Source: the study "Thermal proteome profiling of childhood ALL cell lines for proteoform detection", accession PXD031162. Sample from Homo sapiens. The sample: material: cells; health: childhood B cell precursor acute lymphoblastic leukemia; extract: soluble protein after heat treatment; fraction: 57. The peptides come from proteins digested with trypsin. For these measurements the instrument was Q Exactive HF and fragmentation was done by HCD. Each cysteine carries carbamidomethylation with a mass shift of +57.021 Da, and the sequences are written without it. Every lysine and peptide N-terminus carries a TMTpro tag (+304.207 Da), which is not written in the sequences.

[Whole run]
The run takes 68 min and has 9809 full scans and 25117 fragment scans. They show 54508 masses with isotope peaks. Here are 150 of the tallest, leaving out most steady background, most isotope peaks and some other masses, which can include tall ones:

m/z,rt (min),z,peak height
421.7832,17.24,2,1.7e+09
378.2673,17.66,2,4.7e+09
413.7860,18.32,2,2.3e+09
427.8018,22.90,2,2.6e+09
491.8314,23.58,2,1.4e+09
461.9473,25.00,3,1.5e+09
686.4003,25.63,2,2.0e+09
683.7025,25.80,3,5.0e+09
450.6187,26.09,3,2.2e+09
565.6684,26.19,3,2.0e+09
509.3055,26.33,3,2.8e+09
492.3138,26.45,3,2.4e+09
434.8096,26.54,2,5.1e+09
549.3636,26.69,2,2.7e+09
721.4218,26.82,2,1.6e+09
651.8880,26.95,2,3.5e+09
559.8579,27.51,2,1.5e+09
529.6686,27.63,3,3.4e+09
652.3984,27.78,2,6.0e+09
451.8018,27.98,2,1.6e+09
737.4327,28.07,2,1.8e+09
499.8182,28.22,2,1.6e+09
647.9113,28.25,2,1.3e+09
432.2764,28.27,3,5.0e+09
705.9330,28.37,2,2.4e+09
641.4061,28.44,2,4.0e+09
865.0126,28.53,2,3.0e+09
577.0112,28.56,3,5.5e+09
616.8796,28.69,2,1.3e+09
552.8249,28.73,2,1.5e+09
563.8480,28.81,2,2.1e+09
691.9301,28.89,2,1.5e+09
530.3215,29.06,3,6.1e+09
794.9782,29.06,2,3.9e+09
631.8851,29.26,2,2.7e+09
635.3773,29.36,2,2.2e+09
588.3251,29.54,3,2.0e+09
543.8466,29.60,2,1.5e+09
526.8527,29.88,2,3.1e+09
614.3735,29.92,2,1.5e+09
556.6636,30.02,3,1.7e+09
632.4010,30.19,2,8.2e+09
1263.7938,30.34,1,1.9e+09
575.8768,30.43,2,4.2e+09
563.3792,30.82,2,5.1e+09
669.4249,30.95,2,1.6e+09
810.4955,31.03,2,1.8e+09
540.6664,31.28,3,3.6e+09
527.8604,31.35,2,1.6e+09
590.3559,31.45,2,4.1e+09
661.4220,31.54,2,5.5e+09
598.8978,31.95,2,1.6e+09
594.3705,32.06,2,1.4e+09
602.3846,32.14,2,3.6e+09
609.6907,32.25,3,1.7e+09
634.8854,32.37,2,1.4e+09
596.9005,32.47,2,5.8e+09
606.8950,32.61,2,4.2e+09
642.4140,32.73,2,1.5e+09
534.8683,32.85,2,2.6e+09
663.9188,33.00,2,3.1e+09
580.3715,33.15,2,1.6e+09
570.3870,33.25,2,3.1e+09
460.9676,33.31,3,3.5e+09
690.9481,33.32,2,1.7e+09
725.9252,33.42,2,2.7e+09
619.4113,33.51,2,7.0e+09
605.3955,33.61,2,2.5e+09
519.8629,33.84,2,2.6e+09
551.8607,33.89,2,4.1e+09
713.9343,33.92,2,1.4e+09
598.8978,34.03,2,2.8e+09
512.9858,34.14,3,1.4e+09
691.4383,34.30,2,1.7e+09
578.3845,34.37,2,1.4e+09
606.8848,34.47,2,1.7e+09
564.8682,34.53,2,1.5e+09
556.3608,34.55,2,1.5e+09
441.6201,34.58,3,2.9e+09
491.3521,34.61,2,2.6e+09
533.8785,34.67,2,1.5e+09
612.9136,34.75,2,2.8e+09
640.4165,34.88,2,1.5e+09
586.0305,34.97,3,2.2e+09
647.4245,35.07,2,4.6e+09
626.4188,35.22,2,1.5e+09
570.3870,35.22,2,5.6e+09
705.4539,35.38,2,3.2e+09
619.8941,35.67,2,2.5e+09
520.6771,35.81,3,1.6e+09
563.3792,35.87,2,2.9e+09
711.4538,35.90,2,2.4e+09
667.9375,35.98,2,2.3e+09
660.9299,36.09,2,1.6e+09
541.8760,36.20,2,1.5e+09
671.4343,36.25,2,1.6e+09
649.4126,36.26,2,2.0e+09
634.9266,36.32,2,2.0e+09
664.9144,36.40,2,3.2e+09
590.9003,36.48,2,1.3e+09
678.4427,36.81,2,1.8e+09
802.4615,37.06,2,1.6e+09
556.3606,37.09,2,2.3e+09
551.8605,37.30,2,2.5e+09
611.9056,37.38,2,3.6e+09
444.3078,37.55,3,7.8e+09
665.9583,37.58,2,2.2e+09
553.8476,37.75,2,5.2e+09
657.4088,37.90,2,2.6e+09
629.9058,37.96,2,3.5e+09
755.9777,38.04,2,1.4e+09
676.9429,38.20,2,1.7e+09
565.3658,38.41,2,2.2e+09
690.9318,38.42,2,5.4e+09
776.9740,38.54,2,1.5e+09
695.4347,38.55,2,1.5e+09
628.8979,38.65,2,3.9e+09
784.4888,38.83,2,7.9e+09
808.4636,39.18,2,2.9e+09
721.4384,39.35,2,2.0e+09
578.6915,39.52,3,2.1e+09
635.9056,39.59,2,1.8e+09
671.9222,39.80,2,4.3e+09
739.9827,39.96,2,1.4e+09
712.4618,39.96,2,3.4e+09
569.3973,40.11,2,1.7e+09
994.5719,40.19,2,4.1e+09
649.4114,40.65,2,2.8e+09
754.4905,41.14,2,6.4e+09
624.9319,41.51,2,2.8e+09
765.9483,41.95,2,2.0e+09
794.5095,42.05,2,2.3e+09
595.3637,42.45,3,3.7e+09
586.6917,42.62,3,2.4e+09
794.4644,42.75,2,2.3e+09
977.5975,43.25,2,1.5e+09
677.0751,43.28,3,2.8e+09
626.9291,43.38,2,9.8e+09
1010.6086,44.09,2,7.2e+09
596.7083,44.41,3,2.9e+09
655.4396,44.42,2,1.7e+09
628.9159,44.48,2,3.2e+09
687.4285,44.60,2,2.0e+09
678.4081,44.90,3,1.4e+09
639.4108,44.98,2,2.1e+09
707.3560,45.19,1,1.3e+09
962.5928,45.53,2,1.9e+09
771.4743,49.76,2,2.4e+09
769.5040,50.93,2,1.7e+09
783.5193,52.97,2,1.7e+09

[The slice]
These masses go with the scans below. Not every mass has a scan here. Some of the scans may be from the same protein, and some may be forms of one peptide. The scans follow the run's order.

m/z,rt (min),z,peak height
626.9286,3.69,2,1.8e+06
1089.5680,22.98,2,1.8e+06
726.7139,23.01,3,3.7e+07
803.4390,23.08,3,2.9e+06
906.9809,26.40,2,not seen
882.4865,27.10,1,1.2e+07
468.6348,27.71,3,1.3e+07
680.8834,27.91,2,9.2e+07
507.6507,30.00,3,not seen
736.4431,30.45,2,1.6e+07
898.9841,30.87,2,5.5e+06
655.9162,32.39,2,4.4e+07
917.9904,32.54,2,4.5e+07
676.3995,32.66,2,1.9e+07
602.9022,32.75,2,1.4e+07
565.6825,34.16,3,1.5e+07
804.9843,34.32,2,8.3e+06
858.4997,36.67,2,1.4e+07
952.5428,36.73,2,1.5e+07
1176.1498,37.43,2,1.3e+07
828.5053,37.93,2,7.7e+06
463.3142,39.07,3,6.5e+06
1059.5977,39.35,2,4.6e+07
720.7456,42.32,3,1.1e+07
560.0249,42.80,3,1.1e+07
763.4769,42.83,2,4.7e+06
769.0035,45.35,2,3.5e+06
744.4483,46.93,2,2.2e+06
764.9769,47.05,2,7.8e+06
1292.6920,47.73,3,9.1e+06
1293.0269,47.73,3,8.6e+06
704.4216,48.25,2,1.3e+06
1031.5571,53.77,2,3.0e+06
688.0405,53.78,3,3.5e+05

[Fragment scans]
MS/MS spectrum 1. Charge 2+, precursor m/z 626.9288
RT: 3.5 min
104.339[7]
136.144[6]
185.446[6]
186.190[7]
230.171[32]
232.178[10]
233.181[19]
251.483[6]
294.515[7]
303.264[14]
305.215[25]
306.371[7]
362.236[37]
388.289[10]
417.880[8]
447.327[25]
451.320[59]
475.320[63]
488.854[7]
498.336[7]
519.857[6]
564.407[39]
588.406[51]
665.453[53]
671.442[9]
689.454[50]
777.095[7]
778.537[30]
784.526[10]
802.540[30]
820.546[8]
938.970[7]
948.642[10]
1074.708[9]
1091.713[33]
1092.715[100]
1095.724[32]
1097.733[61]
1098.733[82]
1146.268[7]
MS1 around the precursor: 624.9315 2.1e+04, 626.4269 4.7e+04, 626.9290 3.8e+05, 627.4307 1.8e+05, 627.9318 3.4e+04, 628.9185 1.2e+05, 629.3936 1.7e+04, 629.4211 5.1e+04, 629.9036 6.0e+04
Best candidate: unassigned

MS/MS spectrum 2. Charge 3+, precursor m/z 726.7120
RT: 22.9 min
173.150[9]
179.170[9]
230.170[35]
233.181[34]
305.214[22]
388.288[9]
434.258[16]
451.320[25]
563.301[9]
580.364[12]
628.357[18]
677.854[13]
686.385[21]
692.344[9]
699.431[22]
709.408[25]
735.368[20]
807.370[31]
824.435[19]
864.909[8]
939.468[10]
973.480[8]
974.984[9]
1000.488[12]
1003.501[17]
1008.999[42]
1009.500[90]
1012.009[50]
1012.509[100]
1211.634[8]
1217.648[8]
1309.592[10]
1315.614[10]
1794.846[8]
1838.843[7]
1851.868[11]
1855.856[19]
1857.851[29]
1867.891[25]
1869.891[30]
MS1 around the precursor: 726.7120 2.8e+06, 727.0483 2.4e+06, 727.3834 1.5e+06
Best candidate: EEEDKDDEEK
Confidence: high
Interpreted peaks: 305.214 intact tag; 434.258 b1; 451.320 y1; 563.301 b2; 580.364 y2; 677.854 b6^2+; 686.385 y6^2+; 692.344 b3; 709.408 y3; 735.368 b7^2+; 807.370 b4; 824.435 y4; 939.468 y5

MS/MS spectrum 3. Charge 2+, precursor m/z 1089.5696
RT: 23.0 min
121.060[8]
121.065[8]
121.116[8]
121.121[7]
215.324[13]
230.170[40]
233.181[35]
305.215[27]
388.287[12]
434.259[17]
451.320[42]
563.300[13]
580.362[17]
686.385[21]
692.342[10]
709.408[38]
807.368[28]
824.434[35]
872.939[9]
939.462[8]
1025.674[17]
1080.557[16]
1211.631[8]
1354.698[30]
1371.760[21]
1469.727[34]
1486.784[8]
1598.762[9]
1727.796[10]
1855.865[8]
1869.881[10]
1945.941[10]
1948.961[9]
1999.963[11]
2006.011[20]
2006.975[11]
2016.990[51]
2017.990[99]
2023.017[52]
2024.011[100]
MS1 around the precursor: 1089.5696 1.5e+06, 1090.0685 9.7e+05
The same neutral mass as scan 2, at another charge and at about the same time. Shared peaks include scan 2's b3, b4, y1, y2, y3, y4, y5 and y6^2+.
Best candidate: EEEDKDDEEK
Confidence: high
Interpreted peaks: 305.215 intact tag; 434.259 b1; 451.320 y1; 563.300 b2; 580.362 y2; 686.385 y6^2+; 692.342 b3; 709.408 y3; 807.368 b4; 824.434 y4; 872.939 y9^2+; 939.462 y5; 1080.557 prec-H2O^2+; 1354.698 b6; 1371.760 y6; 1469.727 b7; 1486.784 y7; 1598.762 b8; 1727.796 b9

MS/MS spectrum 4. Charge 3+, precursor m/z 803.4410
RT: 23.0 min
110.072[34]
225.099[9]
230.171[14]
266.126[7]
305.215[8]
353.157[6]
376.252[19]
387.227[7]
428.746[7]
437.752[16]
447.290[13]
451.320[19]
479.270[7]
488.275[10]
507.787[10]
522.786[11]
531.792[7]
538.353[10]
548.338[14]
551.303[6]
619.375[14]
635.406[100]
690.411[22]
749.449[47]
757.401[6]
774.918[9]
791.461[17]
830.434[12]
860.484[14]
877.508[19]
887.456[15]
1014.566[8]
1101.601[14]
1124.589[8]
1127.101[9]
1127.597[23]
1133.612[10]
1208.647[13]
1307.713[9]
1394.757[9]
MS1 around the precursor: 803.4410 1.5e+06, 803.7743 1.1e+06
Best candidate: AATAATTTSAGVSHQNPSK
Confidence: high
Interpreted peaks: 110.072 Imm-H; 225.099 int(SH); 266.126 int(HQ); 305.215 intact tag; 353.157 int(SHQ); 376.252 b1; 447.290 b2; 451.320 y1; 507.787 y6^2+; 538.353 y2; 548.338 b3; 551.303 y7^2+; 619.375 b4; 635.406 y3; 690.411 b5; 749.449 y4; 757.401 b14-H2O^2+; 791.461 b6; 830.434 b15^2+; 860.484 y5-NH3; 877.508 y5; 887.456 b16^2+; 1014.566 y6; 1101.601 y7; 1133.612 b10-H2O; 1208.647 b11; 1307.713 b12; 1394.757 b13

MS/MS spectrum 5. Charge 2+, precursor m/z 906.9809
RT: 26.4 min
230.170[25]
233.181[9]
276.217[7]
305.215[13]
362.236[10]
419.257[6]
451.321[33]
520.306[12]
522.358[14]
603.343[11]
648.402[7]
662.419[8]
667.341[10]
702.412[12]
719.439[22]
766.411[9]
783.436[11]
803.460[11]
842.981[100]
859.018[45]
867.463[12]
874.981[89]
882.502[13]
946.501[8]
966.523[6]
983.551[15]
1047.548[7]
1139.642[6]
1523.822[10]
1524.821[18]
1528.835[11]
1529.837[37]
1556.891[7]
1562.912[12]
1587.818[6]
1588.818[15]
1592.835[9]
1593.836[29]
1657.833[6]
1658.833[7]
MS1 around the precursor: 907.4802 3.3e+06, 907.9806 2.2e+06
Best candidate: GGTM(ox)VTYGGM(ox)AK
Confidence: high
Interpreted peaks: 305.215 intact tag; 362.236 b1; 419.257 b2; 451.321 y1; 520.306 b3; 522.358 y2; 603.343 b4-CH4SO; 662.419 y4-CH4SO; 667.341 b4; 702.412 b5-CH4SO; 719.439 y5-CH4SO; 766.411 b5; 783.436 y5; 803.460 b6-CH4SO; 867.463 b6; 874.981 prec-CH4SO^2+; 882.502 y6-CH4SO; 946.501 y6; 966.523 b7-CH4SO; 983.551 y7-CH4SO; 1047.548 y7

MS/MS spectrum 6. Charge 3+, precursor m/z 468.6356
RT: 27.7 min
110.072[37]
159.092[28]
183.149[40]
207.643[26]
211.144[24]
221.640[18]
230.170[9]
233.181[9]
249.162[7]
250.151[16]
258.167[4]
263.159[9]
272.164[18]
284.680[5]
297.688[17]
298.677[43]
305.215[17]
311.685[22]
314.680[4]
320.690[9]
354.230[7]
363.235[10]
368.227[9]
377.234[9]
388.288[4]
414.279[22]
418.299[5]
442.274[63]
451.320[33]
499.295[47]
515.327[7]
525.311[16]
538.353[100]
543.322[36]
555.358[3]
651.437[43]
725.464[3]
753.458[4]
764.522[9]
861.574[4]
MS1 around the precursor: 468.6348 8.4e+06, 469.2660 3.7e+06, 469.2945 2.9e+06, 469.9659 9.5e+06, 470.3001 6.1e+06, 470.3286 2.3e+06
Best candidate: HTPLISK
Confidence: high
Interpreted peaks: 110.072 Imm-H; 183.149 int(PL-CO); 211.144 int(PL); 221.640 b1^2+; 263.159 b2-H2O^2+; 272.164 b2^2+; 305.215 intact tag; 311.685 b3-H2O^2+; 320.690 b3^2+; 368.227 b4-H2O^2+; 377.234 b4^2+; 414.279 a1; 442.274 b1; 451.320 y1; 515.327 a2; 525.311 b2-H2O; 538.353 y2; 543.322 b2; 651.437 y3; 725.464 a4; 753.458 b4; 764.522 y4; 861.574 y5

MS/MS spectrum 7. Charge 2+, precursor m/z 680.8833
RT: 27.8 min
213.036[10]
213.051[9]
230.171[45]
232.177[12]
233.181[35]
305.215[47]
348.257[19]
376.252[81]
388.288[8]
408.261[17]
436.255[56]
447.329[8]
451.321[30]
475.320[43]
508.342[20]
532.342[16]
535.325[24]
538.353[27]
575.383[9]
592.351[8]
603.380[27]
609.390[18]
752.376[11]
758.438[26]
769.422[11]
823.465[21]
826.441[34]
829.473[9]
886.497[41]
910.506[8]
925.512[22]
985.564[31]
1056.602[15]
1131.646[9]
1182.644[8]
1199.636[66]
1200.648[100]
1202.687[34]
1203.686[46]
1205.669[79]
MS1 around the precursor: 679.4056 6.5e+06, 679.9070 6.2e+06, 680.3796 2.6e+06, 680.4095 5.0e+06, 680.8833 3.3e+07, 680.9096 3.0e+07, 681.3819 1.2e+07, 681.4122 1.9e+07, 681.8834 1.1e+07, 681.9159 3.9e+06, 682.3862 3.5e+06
Best candidate: MVGCTGK
Confidence: high
Interpreted peaks: 305.215 intact tag; 408.261 a1; 436.255 b1; 451.321 y1; 508.342 y2; 535.325 b2; 592.351 b3; 609.390 y3; 752.376 b4; 769.422 y4; 826.441 y5; 925.512 y6

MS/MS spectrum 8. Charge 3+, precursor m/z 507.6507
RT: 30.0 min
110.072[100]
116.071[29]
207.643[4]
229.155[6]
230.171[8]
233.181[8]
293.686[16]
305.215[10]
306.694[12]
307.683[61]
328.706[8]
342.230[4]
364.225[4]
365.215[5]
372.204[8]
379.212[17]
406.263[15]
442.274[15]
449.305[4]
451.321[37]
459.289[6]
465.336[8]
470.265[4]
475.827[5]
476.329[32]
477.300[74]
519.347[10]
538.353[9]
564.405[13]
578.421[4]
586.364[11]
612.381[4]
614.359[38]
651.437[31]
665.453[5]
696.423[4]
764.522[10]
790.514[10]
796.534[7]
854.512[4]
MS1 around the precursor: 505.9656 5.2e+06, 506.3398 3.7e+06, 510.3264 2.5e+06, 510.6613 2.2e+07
Best candidate: TAHE(me)ISLK
Confidence: fairly high
Interpreted peaks: 110.072 Imm-H; 305.215 intact tag; 307.683 b3^2+; 379.212 b4^2+; 406.263 b1; 449.305 a2; 451.321 y1; 459.289 b2-H2O; 470.265 b6-H2O^2+; 477.300 b2; 564.405 y2; 586.364 a3; 614.359 b3; 651.437 y3; 764.522 y4

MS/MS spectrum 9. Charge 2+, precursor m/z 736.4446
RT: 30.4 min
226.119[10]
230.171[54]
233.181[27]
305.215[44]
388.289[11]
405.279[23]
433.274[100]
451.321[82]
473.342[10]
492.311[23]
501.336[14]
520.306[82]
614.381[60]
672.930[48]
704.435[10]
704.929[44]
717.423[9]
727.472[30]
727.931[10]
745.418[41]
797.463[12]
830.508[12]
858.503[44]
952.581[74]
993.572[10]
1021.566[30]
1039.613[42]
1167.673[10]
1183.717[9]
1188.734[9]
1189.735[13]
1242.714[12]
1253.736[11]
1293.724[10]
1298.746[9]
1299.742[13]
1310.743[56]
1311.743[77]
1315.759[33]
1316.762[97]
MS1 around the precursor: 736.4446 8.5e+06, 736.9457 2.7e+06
Best candidate: QSPQLYK
Confidence: high
Interpreted peaks: 226.119 int(PQ); 305.215 intact tag; 405.279 a1; 433.274 b1; 451.321 y1; 492.311 a2; 520.306 b2; 614.381 y2; 717.423 a4; 727.472 y3; 727.931 prec-NH3^2+; 745.418 b4; 830.508 a5; 858.503 b5; 952.581 y5; 993.572 a6; 1021.566 b6; 1039.613 y6

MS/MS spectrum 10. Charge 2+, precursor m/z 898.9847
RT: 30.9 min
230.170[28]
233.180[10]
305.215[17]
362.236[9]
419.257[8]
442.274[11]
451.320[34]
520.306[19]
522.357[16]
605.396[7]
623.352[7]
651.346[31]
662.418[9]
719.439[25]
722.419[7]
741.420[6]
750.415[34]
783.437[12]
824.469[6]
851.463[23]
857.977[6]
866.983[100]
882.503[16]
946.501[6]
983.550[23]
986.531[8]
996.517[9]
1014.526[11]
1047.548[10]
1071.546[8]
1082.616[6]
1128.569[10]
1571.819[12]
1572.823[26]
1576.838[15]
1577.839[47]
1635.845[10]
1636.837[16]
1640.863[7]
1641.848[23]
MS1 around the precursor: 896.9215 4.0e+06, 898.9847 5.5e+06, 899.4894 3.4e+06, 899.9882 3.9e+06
Compared with scan 5, the neutral mass is about 15.99 Da lighter. The peaks in common include that scan's b1, b2, b3, y1, y2, y5, y6 and y7. Moved by the same mass: scan 5's b4 to 651.346, b5 to 750.415, b6 to 851.463.
Best candidate: GGTMVTYGGM(ox)AK
Confidence: high
Interpreted peaks: 305.215 intact tag; 362.236 b1; 419.257 b2; 451.320 y1; 520.306 b3; 522.357 y2; 605.396 y3-CH4SO; 623.352 a4; 651.346 b4; 662.418 y4-CH4SO; 719.439 y5-CH4SO; 722.419 a5; 750.415 b5; 783.437 y5; 851.463 b6; 866.983 prec-CH4SO^2+; 882.503 y6-CH4SO; 946.501 y6; 983.550 y7-CH4SO; 986.531 a7; 996.517 b7-H2O; 1014.526 b7; 1047.548 y7; 1071.546 b8; 1082.616 y8-CH4SO; 1128.569 b9

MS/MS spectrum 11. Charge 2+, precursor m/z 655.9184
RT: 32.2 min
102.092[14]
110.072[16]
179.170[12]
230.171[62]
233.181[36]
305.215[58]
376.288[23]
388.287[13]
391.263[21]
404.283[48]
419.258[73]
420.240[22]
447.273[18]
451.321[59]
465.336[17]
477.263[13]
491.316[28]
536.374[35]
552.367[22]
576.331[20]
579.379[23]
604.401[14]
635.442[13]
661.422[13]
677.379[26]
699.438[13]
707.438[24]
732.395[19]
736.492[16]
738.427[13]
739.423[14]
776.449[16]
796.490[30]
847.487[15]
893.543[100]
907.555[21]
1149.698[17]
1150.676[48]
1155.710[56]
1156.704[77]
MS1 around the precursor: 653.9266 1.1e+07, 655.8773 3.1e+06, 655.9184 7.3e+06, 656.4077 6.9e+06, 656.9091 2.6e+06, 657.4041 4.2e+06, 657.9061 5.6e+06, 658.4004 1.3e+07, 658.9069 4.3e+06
Best candidate: VSLGAGAK
Confidence: high
Interpreted peaks: 305.215 intact tag; 376.288 a1; 404.283 b1; 451.321 y1; 491.316 b2; 579.379 y3; 604.401 b3; 661.422 b4; 707.438 y5; 907.555 y7

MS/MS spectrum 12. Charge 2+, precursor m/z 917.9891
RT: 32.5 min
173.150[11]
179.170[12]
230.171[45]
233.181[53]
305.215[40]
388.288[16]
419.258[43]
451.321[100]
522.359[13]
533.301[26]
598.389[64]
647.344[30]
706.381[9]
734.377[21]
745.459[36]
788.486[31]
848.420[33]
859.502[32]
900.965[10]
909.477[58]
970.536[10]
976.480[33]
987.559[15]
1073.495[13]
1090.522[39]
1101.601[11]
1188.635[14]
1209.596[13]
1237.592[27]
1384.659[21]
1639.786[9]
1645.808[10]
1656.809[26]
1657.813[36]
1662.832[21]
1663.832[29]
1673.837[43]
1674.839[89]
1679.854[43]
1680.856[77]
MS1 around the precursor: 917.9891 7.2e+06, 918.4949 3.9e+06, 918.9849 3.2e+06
Best candidate: NNNSNQNFFK
Confidence: high
Interpreted peaks: 305.215 intact tag; 419.258 b1; 451.321 y1; 533.301 b2; 598.389 y2; 647.344 b3; 706.381 a4; 734.377 b4; 745.459 y3; 848.420 b5; 859.502 y4; 909.477 prec-NH3^2+; 970.536 y5-NH3; 976.480 b6; 987.559 y5; 1073.495 b7-NH3; 1090.522 b7; 1101.601 y6; 1188.635 y7; 1209.596 a8; 1237.592 b8; 1384.659 b9

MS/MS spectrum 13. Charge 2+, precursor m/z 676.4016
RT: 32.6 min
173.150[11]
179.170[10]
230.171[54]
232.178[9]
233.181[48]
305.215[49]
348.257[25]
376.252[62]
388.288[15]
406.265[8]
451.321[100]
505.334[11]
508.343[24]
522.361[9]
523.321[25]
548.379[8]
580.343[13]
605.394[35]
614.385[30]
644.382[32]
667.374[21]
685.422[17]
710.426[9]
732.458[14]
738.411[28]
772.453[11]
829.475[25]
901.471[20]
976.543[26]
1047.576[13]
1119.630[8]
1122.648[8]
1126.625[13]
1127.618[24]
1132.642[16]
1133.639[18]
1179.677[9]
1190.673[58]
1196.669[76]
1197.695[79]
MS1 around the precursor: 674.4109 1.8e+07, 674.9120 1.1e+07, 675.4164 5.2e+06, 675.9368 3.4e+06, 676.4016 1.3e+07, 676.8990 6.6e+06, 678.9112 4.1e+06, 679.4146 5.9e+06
Best candidate: AFGSAYK
Confidence: high
Interpreted peaks: 305.215 intact tag; 348.257 a1; 376.252 b1; 451.321 y1; 523.321 b2; 580.343 b3; 614.385 y2; 667.374 b4; 685.422 y3; 738.411 b5; 772.453 y4; 829.475 y5; 901.471 b6; 976.543 y6

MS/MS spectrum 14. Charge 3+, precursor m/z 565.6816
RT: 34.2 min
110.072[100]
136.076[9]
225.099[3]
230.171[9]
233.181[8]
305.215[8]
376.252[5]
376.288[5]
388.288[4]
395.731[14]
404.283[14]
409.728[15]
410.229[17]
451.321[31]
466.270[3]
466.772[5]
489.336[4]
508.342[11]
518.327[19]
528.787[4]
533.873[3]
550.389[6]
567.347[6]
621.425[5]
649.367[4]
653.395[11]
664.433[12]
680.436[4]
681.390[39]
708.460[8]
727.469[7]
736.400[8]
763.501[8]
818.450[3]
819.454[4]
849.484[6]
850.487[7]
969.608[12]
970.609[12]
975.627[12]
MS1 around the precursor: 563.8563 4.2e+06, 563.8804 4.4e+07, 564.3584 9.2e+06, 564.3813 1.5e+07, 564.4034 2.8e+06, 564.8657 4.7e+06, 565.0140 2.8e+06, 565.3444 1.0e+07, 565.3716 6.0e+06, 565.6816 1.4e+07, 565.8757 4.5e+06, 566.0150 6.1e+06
Best candidate: VNYHLVNVK picked at isotope +1
Confidence: high
Interpreted peaks: 110.072 Imm-H; 136.076 Imm-Y; 305.215 intact tag; 376.288 a1; 404.283 b1; 409.728 b4^2+; 410.229 b4^2+ isotope; 451.321 y1; 466.270 b5^2+; 466.772 b5^2+ isotope; 518.327 b2; 550.389 y2; 653.395 a3; 664.433 y3; 681.390 b3; 763.501 y4; 818.450 b4; 819.454 b4 isotope

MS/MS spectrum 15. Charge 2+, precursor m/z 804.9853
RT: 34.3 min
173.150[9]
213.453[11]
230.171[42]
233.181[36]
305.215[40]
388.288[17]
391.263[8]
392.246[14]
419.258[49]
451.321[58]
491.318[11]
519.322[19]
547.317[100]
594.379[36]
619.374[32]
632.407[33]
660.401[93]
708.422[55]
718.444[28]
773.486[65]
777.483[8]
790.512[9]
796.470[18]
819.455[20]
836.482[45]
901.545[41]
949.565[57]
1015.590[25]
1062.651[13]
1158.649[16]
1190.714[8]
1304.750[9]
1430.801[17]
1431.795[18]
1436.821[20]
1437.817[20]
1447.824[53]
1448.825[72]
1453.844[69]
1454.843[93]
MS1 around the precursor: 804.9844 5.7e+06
Best candidate: NQILQNE(me)K
Confidence: fairly high
Interpreted peaks: 305.215 intact tag; 391.263 a1; 419.258 b1; 451.321 y1; 519.322 a2; 547.317 b2; 594.379 y2; 632.407 a3; 660.401 b3; 708.422 y3; 773.486 b4; 796.470 prec-NH3^2+; 819.455 y4-NH3; 836.482 y4; 901.545 b5; 949.565 y5; 1015.590 b6; 1062.651 y6; 1158.649 b7; 1190.714 y7

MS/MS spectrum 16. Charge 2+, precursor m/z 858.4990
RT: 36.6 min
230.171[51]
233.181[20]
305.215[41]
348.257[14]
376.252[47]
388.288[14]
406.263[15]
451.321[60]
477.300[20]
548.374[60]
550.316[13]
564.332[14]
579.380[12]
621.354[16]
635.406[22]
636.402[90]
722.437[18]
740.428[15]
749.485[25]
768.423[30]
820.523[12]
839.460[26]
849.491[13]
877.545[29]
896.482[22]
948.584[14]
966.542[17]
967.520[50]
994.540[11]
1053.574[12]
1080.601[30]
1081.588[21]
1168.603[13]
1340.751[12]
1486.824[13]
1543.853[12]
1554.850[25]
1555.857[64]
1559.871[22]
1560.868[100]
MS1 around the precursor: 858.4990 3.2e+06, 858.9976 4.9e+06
Best candidate: ATSGFAGAIGQK
Confidence: high
Interpreted peaks: 305.215 intact tag; 348.257 a1; 376.252 b1; 451.321 y1; 477.300 b2; 564.332 b3; 579.380 y2; 621.354 b4; 636.402 y3; 740.428 a5; 749.485 y4; 768.423 b5; 820.523 y5; 839.460 b6; 849.491 prec-H2O^2+; 877.545 y6; 896.482 b7; 948.584 y7; 967.520 b8; 1080.601 b9; 1340.751 y11

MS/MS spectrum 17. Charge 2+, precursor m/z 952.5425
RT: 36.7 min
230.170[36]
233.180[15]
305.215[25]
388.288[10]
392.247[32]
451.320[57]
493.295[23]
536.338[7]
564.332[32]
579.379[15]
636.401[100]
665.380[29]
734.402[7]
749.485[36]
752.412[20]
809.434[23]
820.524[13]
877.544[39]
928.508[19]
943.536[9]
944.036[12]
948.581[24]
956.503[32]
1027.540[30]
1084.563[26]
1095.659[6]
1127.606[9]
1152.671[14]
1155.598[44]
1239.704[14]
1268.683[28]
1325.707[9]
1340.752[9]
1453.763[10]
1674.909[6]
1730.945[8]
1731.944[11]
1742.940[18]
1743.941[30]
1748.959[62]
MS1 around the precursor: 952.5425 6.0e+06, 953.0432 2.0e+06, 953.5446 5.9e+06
Against scan 16, this peptide measures about 188.09 Da heavier. Recurring here: scan 16's y1, y2, y3, y4, y5, y6, y7 and y11. Shifted by that mass: that scan's b1 to 564.332 (b3 here), b2 to 665.380 (b4 here), b3 to 752.412 (b5 here), b4 to 809.434 (b6 here), b5 to 956.503 (b7 here).
Best candidate: STATSGFAGAIGQK
Confidence: high
Interpreted peaks: 305.215 intact tag; 392.247 b1; 451.320 y1; 493.295 b2; 536.338 a3; 564.332 b3; 579.379 y2; 636.401 y3; 665.380 b4; 734.402 b5-H2O; 749.485 y4; 752.412 b5; 809.434 b6; 820.524 y5; 877.544 y6; 928.508 a7; 943.536 prec-H2O^2+; 944.036 prec-NH3^2+; 948.581 y7; 956.503 b7; 1027.540 b8; 1084.563 b9; 1095.659 y8; 1127.606 a10; 1152.671 y9; 1155.598 b10; 1239.704 y10; 1268.683 b11; 1325.707 b12; 1340.752 y11; 1453.763 b13

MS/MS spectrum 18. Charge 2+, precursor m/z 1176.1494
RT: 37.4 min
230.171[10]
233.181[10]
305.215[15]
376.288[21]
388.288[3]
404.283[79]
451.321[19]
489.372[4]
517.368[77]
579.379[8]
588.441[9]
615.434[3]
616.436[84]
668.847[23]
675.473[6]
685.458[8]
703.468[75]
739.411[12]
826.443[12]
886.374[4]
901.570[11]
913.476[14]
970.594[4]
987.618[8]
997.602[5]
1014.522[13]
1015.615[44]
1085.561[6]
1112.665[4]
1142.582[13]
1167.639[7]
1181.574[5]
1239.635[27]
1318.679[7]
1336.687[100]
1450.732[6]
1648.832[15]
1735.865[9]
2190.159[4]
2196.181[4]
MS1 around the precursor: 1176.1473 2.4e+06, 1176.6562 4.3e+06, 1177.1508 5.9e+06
Best candidate: VLVSPTNPPGATSSCQK
Confidence: high
Interpreted peaks: 305.215 intact tag; 376.288 a1; 404.283 b1; 451.321 y1; 489.372 a2; 517.368 b2; 579.379 y2; 588.441 a3; 616.436 b3; 668.847 y10^2+; 675.473 a4; 685.458 b4-H2O; 703.468 b4; 739.411 y3; 826.443 y4; 901.570 b6; 913.476 y5; 987.618 a7; 997.602 b7-H2O; 1014.522 y6; 1015.615 b7; 1085.561 y7; 1112.665 b8; 1142.582 y8; 1167.639 prec-NH3^2+; 1239.635 y9; 1318.679 y10-H2O; 1336.687 y10; 1450.732 y11; 1648.832 y13; 1735.865 y14

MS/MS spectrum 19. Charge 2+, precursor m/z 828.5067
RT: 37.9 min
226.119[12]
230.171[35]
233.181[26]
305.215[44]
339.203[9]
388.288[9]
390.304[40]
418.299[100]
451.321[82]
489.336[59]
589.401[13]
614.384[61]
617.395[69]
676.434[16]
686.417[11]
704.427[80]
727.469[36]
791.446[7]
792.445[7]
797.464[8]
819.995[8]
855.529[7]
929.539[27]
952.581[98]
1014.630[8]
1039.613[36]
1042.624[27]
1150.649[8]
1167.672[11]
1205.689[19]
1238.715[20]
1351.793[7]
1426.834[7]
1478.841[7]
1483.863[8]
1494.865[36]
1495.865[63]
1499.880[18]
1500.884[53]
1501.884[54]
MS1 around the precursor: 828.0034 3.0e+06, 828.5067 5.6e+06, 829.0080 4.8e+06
Against scan 9, the neutral mass is about 184.12 Da heavier. The peaks in common include that scan's y1, y2, y3, y5 and y6. Shifted by that mass: that scan's b1 to 617.395 (b3 here), b2 to 704.427 (b4 here), b4 to 929.539 (b6 here), b5 to 1042.624 (b7 here), b6 to 1205.689 (b8 here).
Best candidate: LAQSPQLYK
Confidence: high
Interpreted peaks: 226.119 int(PQ); 305.215 intact tag; 339.203 int(PQL); 390.304 a1; 418.299 b1; 451.321 y1; 489.336 b2; 589.401 a3; 614.384 y2; 617.395 b3; 676.434 a4; 686.417 b4-H2O; 704.427 b4; 727.469 y3; 819.995 prec-NH3^2+; 855.529 y4; 929.539 b6; 952.581 y5; 1014.630 a7; 1039.613 y6; 1042.624 b7; 1150.649 y7-NH3; 1167.672 y7; 1205.689 b8; 1238.715 y8

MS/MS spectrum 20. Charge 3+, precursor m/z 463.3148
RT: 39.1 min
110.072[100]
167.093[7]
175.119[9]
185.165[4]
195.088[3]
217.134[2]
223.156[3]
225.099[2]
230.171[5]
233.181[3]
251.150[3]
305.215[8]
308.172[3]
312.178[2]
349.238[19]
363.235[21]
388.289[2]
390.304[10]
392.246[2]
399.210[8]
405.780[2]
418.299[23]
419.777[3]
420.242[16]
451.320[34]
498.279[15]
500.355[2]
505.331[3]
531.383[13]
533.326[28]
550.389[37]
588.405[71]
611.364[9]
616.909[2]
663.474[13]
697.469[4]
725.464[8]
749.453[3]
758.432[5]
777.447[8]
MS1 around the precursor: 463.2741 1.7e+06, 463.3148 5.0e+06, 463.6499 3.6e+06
Best candidate: LLGHLVK
Confidence: high
Interpreted peaks: 110.072 Imm-H; 167.093 int(GH-CO); 195.088 int(GH); 223.156 int(HL-CO); 251.150 int(HL); 305.215 intact tag; 308.172 int(LGH); 363.235 b4^2+; 390.304 a1; 418.299 b1; 419.777 b5^2+; 451.320 y1; 531.383 b2; 550.389 y2; 588.405 b3; 663.474 y3; 697.469 a4; 725.464 b4

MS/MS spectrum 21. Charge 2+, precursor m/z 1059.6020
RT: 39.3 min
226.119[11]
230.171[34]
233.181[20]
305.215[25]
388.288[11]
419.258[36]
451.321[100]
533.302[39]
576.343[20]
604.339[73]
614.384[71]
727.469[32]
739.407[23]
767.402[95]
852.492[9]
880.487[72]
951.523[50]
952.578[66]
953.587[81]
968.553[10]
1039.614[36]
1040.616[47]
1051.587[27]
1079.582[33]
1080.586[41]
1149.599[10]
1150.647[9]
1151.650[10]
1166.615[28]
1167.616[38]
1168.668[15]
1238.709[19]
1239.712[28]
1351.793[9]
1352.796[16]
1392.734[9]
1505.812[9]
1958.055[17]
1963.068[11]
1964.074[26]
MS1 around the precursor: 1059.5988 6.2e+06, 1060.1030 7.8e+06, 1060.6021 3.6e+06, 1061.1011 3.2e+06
Compared with scan 19, the neutral mass is about 462.19 Da heavier. Shared peaks include scan 19's y1, y2, y3, y5, y6 and y8. Shifted by that mass: that scan's b1 to 880.487 (b5 here), b2 to 951.523 (b6 here), b3 to 1079.582 (b7 here), b4 to 1166.615 (b8 here).
Best candidate: NNAYLAQSPQLYK
Confidence: high
Interpreted peaks: 226.119 int(PQ); 305.215 intact tag; 419.258 b1; 451.321 y1; 533.302 b2; 576.343 a3; 604.339 b3; 614.384 y2; 727.469 y3; 739.407 a4; 767.402 b4; 852.492 a5; 880.487 b5; 951.523 b6; 952.578 y5; 1039.614 y6; 1040.616 y6 isotope; 1051.587 a7; 1079.582 b7; 1080.586 b7 isotope; 1149.599 b8-NH3; 1150.647 y7-NH3; 1151.650 y7-NH3 isotope; 1166.615 b8; 1167.616 b8 isotope; 1238.709 y8; 1239.712 y8 isotope; 1351.793 y9

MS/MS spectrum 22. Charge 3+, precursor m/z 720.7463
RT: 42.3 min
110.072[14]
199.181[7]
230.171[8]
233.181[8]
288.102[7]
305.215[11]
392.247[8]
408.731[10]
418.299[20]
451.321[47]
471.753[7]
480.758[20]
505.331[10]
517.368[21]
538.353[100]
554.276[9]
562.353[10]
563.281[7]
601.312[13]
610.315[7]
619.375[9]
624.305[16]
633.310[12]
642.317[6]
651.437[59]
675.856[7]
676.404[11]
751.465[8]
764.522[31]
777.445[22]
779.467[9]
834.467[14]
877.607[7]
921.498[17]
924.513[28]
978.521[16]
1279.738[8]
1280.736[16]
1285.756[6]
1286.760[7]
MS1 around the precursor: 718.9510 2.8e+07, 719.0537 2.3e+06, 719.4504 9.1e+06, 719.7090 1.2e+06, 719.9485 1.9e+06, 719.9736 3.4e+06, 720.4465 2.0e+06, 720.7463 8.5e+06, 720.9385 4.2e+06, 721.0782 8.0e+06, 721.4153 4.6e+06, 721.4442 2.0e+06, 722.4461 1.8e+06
Best candidate: unassigned

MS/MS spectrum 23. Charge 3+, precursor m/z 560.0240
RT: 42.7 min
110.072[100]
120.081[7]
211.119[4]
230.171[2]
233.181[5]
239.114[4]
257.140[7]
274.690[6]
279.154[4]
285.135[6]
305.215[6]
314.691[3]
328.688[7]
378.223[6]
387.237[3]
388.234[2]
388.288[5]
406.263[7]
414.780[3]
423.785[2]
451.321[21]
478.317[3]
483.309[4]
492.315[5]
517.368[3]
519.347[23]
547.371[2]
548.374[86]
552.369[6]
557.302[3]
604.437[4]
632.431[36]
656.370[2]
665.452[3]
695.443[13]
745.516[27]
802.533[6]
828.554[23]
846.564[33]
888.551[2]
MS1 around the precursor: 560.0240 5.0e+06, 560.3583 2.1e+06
Best candidate: TLILTHFPK
Confidence: high
Interpreted peaks: 110.072 Imm-H; 120.081 Imm-F; 211.119 int(TH-CO); 239.114 int(TH); 257.140 int(HF-CO); 274.690 y2^2+; 285.135 int(HF); 305.215 intact tag; 406.263 b1; 451.321 y1; 483.309 b6-H2O^2+; 492.315 b6^2+; 519.347 b2; 548.374 y2; 604.437 a3; 632.431 b3; 695.443 y3; 745.516 b4; 828.554 b5-H2O; 846.564 b5

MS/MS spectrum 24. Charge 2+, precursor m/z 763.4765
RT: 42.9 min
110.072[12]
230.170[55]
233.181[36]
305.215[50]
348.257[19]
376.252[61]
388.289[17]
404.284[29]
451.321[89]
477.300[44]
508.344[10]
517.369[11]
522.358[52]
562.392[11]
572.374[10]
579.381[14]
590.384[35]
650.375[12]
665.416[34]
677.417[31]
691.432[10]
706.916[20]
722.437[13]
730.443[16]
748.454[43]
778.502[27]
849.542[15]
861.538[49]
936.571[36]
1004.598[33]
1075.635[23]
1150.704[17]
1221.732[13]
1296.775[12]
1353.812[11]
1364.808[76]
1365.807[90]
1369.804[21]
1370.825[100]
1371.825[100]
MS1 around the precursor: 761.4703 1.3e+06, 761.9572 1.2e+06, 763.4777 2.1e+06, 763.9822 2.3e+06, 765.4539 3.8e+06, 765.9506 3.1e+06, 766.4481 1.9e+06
Best candidate: ATISALE(me)AK
Confidence: fairly high
Interpreted peaks: 305.215 intact tag; 348.257 a1; 376.252 b1; 451.321 y1; 477.300 b2; 522.358 y2; 562.392 a3; 572.374 b3-H2O; 590.384 b3; 665.416 y3; 677.417 b4; 730.443 b5-H2O; 748.454 b5; 778.502 y4; 849.542 y5; 861.538 b6; 936.571 y6; 1004.598 b7; 1075.635 b8; 1150.704 y8

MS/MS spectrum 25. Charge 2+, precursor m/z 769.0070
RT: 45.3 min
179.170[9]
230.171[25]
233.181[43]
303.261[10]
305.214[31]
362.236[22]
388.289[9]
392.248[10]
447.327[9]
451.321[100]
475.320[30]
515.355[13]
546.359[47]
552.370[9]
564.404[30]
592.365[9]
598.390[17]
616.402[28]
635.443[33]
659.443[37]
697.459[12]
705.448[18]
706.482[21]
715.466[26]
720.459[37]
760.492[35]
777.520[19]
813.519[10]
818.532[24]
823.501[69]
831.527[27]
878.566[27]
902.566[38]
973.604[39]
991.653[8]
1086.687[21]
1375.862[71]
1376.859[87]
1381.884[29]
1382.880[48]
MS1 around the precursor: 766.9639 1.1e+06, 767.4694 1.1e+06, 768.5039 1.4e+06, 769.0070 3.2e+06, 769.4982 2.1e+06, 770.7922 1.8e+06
Best candidate: GLALTAAAIK
Confidence: high
Interpreted peaks: 305.214 intact tag; 362.236 b1; 447.327 a2; 451.321 y1; 475.320 b2; 546.359 b3; 564.404 y2; 635.443 y3; 659.443 b4; 706.482 y4; 760.492 b5; 777.520 y5; 813.519 b6-H2O; 831.527 b6; 878.566 y6; 902.566 b7; 973.604 b8; 991.653 y7; 1086.687 b9

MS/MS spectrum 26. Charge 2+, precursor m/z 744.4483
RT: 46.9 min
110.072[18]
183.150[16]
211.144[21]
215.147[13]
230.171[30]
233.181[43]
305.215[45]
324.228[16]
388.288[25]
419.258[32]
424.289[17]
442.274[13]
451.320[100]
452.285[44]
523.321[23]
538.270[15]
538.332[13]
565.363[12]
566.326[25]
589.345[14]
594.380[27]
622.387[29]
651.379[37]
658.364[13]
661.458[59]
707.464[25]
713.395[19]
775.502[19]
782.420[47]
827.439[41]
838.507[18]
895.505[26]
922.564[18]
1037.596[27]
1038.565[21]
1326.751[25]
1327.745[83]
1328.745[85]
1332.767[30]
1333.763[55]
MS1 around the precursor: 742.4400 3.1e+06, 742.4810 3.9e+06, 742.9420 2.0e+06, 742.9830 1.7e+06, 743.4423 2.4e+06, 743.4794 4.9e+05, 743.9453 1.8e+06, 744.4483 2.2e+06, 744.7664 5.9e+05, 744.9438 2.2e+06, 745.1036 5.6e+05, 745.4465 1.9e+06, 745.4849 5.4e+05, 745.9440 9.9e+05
Best candidate: NFFNPLK
Confidence: high
Interpreted peaks: 305.215 intact tag; 419.258 b1; 451.320 y1; 538.332 a2; 566.326 b2; 661.458 y3; 713.395 b3; 775.502 y4; 827.439 b4; 922.564 y5

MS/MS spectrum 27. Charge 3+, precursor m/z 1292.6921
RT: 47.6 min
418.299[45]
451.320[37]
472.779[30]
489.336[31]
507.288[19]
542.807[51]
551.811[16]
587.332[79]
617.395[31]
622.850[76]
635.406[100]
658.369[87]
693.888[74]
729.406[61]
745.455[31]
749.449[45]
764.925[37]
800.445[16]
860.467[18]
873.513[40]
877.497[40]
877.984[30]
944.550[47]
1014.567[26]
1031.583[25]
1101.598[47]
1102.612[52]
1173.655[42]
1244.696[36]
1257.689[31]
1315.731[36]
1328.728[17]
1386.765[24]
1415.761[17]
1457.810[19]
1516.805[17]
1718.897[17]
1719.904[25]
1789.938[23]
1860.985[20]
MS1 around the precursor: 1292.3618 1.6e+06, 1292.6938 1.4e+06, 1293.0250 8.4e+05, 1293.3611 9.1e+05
Best candidate: LAQQQASAAAAAAAATAAATAATTTSAGVSHQNPSK picked at isotope +1
Confidence: high
Interpreted peaks: 418.299 b1; 451.320 y1; 489.336 b2; 617.395 b3; 635.406 y3; 745.455 b4; 749.449 y4; 873.513 b5; 944.550 b6; 1014.567 y6; 1031.583 b7; 1101.598 y7; 1102.612 b8; 1173.655 b9; 1244.696 b10; 1257.689 y9; 1315.731 b11; 1328.728 y10; 1386.765 b12; 1415.761 y11; 1457.810 b13; 1516.805 y12; 1718.897 y14; 1719.904 y14 isotope; 1789.938 y15; 1860.985 y16

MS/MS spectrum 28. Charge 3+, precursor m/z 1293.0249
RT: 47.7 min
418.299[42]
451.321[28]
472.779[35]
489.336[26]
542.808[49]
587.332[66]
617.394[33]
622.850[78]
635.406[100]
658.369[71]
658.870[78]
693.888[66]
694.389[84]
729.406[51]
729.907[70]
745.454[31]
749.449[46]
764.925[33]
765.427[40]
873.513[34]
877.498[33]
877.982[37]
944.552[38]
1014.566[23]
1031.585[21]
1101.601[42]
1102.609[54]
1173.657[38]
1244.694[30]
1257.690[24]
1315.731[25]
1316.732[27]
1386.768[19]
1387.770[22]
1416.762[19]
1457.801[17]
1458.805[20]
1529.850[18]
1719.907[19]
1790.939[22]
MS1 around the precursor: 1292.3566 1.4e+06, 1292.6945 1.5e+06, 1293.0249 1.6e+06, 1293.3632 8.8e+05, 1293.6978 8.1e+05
Best candidate: LAQQQASAAAAAAAATAAATAATTTSAGVSHQNPSK picked at isotope +2
Confidence: high
Interpreted peaks: 418.299 b1; 451.321 y1; 489.336 b2; 617.394 b3; 635.406 y3; 745.454 b4; 749.449 y4; 873.513 b5; 944.552 b6; 1014.566 y6; 1031.585 b7; 1101.601 y7; 1102.609 b8; 1173.657 b9; 1244.694 b10; 1257.690 y9; 1315.731 b11; 1316.732 b11 isotope; 1386.768 b12; 1387.770 b12 isotope; 1457.801 b13; 1458.805 b13 isotope

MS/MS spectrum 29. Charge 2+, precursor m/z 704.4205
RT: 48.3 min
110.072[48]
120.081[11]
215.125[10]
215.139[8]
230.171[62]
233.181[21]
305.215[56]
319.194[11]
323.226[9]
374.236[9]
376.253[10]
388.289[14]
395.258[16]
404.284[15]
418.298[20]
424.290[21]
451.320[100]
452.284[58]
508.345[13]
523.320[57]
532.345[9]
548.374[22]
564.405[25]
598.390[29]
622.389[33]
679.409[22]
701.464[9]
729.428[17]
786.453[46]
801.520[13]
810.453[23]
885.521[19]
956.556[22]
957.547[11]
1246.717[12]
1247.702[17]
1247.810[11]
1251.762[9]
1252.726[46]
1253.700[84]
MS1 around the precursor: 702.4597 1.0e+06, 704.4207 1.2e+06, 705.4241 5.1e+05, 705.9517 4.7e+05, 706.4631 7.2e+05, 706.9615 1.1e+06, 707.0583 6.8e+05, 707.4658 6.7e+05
Best candidate: FAVGMFK
Confidence: high
Interpreted peaks: 120.081 Imm-F; 305.215 intact tag; 424.290 a1; 451.320 y1; 452.284 b1; 523.320 b2; 598.390 y2; 622.389 b3; 679.409 b4; 729.428 y3; 786.453 y4; 810.453 b5; 885.521 y5; 956.556 y6

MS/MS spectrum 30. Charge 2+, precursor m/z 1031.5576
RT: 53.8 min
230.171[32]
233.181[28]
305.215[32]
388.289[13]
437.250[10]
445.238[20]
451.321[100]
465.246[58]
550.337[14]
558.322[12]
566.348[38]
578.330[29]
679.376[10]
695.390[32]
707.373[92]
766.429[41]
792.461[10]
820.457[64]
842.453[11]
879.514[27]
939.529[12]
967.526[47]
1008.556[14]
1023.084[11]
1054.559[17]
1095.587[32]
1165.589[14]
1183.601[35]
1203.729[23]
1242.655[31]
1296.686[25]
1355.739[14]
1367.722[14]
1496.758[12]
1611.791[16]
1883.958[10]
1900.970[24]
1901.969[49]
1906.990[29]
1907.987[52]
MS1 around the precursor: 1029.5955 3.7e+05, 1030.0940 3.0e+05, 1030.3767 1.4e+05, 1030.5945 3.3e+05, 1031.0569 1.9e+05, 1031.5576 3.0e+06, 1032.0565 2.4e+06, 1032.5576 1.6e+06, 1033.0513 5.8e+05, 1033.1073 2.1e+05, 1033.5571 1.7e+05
Best candidate: CLELFSELAEDK
Confidence: high
Interpreted peaks: 305.215 intact tag; 437.250 a1; 451.321 y1; 465.246 b1; 550.337 a2; 566.348 y2; 578.330 b2; 679.376 a3; 695.390 y3; 707.373 b3; 766.429 y4; 792.461 a4; 820.457 b4; 879.514 y5; 939.529 a5; 967.526 b5; 1008.556 y6; 1054.559 b6; 1095.587 y7; 1165.589 b7-H2O; 1183.601 b7; 1242.655 y8; 1296.686 b8; 1355.739 y9; 1367.722 b9; 1496.758 b10; 1611.791 b11

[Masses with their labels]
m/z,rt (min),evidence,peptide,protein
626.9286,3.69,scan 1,unknown,-
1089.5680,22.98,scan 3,EEEDKDDEEK,HSP90AB1 (or a close relative)
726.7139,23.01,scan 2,EEEDKDDEEK,HSP90AB1 (or a close relative)
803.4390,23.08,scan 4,AATAATTTSAGVSHQNPSK,TBL1X
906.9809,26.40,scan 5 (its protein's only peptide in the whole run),GGTM(ox)VTYGGM(ox)AK,MECR (rests on one peptide)
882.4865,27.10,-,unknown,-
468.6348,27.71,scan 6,HTPLISK,RASAL3 (or a close relative)
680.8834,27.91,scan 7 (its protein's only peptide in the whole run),MVGCTGK,PCMT1 (rests on one peptide)
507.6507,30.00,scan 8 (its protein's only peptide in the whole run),TAHE(me)ISLK,NCOR1 (rests on one peptide)
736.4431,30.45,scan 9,QSPQLYK,DARS1
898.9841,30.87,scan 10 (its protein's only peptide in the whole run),GGTMVTYGGM(ox)AK,MECR (rests on one peptide)
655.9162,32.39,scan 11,VSLGAGAK,NPM1
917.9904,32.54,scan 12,NNNSNQNFFK,USO1
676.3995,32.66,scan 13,AFGSAYK,MYH10
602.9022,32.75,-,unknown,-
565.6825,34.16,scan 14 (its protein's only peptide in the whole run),VNYHLVNVK picked at isotope +1,MTHFR (rests on one peptide)
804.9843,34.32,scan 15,NQILQNE(me)K,MYH10
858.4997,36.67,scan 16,ATSGFAGAIGQK,HSD17B4
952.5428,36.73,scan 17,STATSGFAGAIGQK,HSD17B4
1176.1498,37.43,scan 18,VLVSPTNPPGATSSCQK,USO1
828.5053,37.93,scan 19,LAQSPQLYK,DARS1
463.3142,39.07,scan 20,LLGHLVK,DARS1
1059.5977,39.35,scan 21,NNAYLAQSPQLYK,DARS1
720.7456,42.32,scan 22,unknown,-
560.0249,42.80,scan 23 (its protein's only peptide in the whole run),TLILTHFPK,KAT2B (or a close relative) (rests on one peptide)
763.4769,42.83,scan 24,ATISALE(me)AK,MYH10
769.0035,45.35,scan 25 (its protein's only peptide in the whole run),GLALTAAAIK,SNX29 (rests on one peptide)
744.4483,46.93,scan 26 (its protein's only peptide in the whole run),NFFNPLK,NAP1L4 (rests on one peptide)
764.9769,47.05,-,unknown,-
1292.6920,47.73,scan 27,LAQQQASAAAAAAAATAAATAATTTSAGVSHQNPSK picked at isotope +1,TBL1X
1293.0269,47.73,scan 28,LAQQQASAAAAAAAATAAATAATTTSAGVSHQNPSK picked at isotope +2,TBL1X
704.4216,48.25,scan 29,FAVGMFK,ACADVL
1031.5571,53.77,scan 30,CLELFSELAEDK,HSP90AB1
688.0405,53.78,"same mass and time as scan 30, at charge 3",CLELFSELAEDK,HSP90AB1

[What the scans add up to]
- Scans 2, 3 and 30: 2 peptides of Heat shock protein HSP 90-beta (HSP90AB1, P08238). These scans cover residues 238-247 and 412-423 of its 724 residues. 1 of the peptides could also come from a close relative.
- Scans 4, 27 and 28: 2 peptides of F-box-like/WD repeat-containing protein TBL1X (TBL1X, O60907). These scans cover residues 154-189 of its 577 residues.
- Scans 9, 19, 20 and 21: 4 peptides of Aspartate--tRNA ligase, cytoplasmic (DARS1, P14868). These scans cover residues 242-254 and 375-381 of its 501 residues.
- Scans 12 and 18: 2 peptides of General vesicular transport factor p115 (USO1, O60763). These scans cover residues 242-251 and 289-305 of its 962 residues.
- Scans 13, 15 and 24: 3 peptides of Myosin-10 (MYH10, P35580). These scans cover residues 638-644, 938-945 and 1814-1822 of its 1976 residues.
- Scans 16 and 17: 2 peptides of Peroxisomal multifunctional enzyme type 2 (HSD17B4, P51659). These scans cover residues 318-331 of its 736 residues.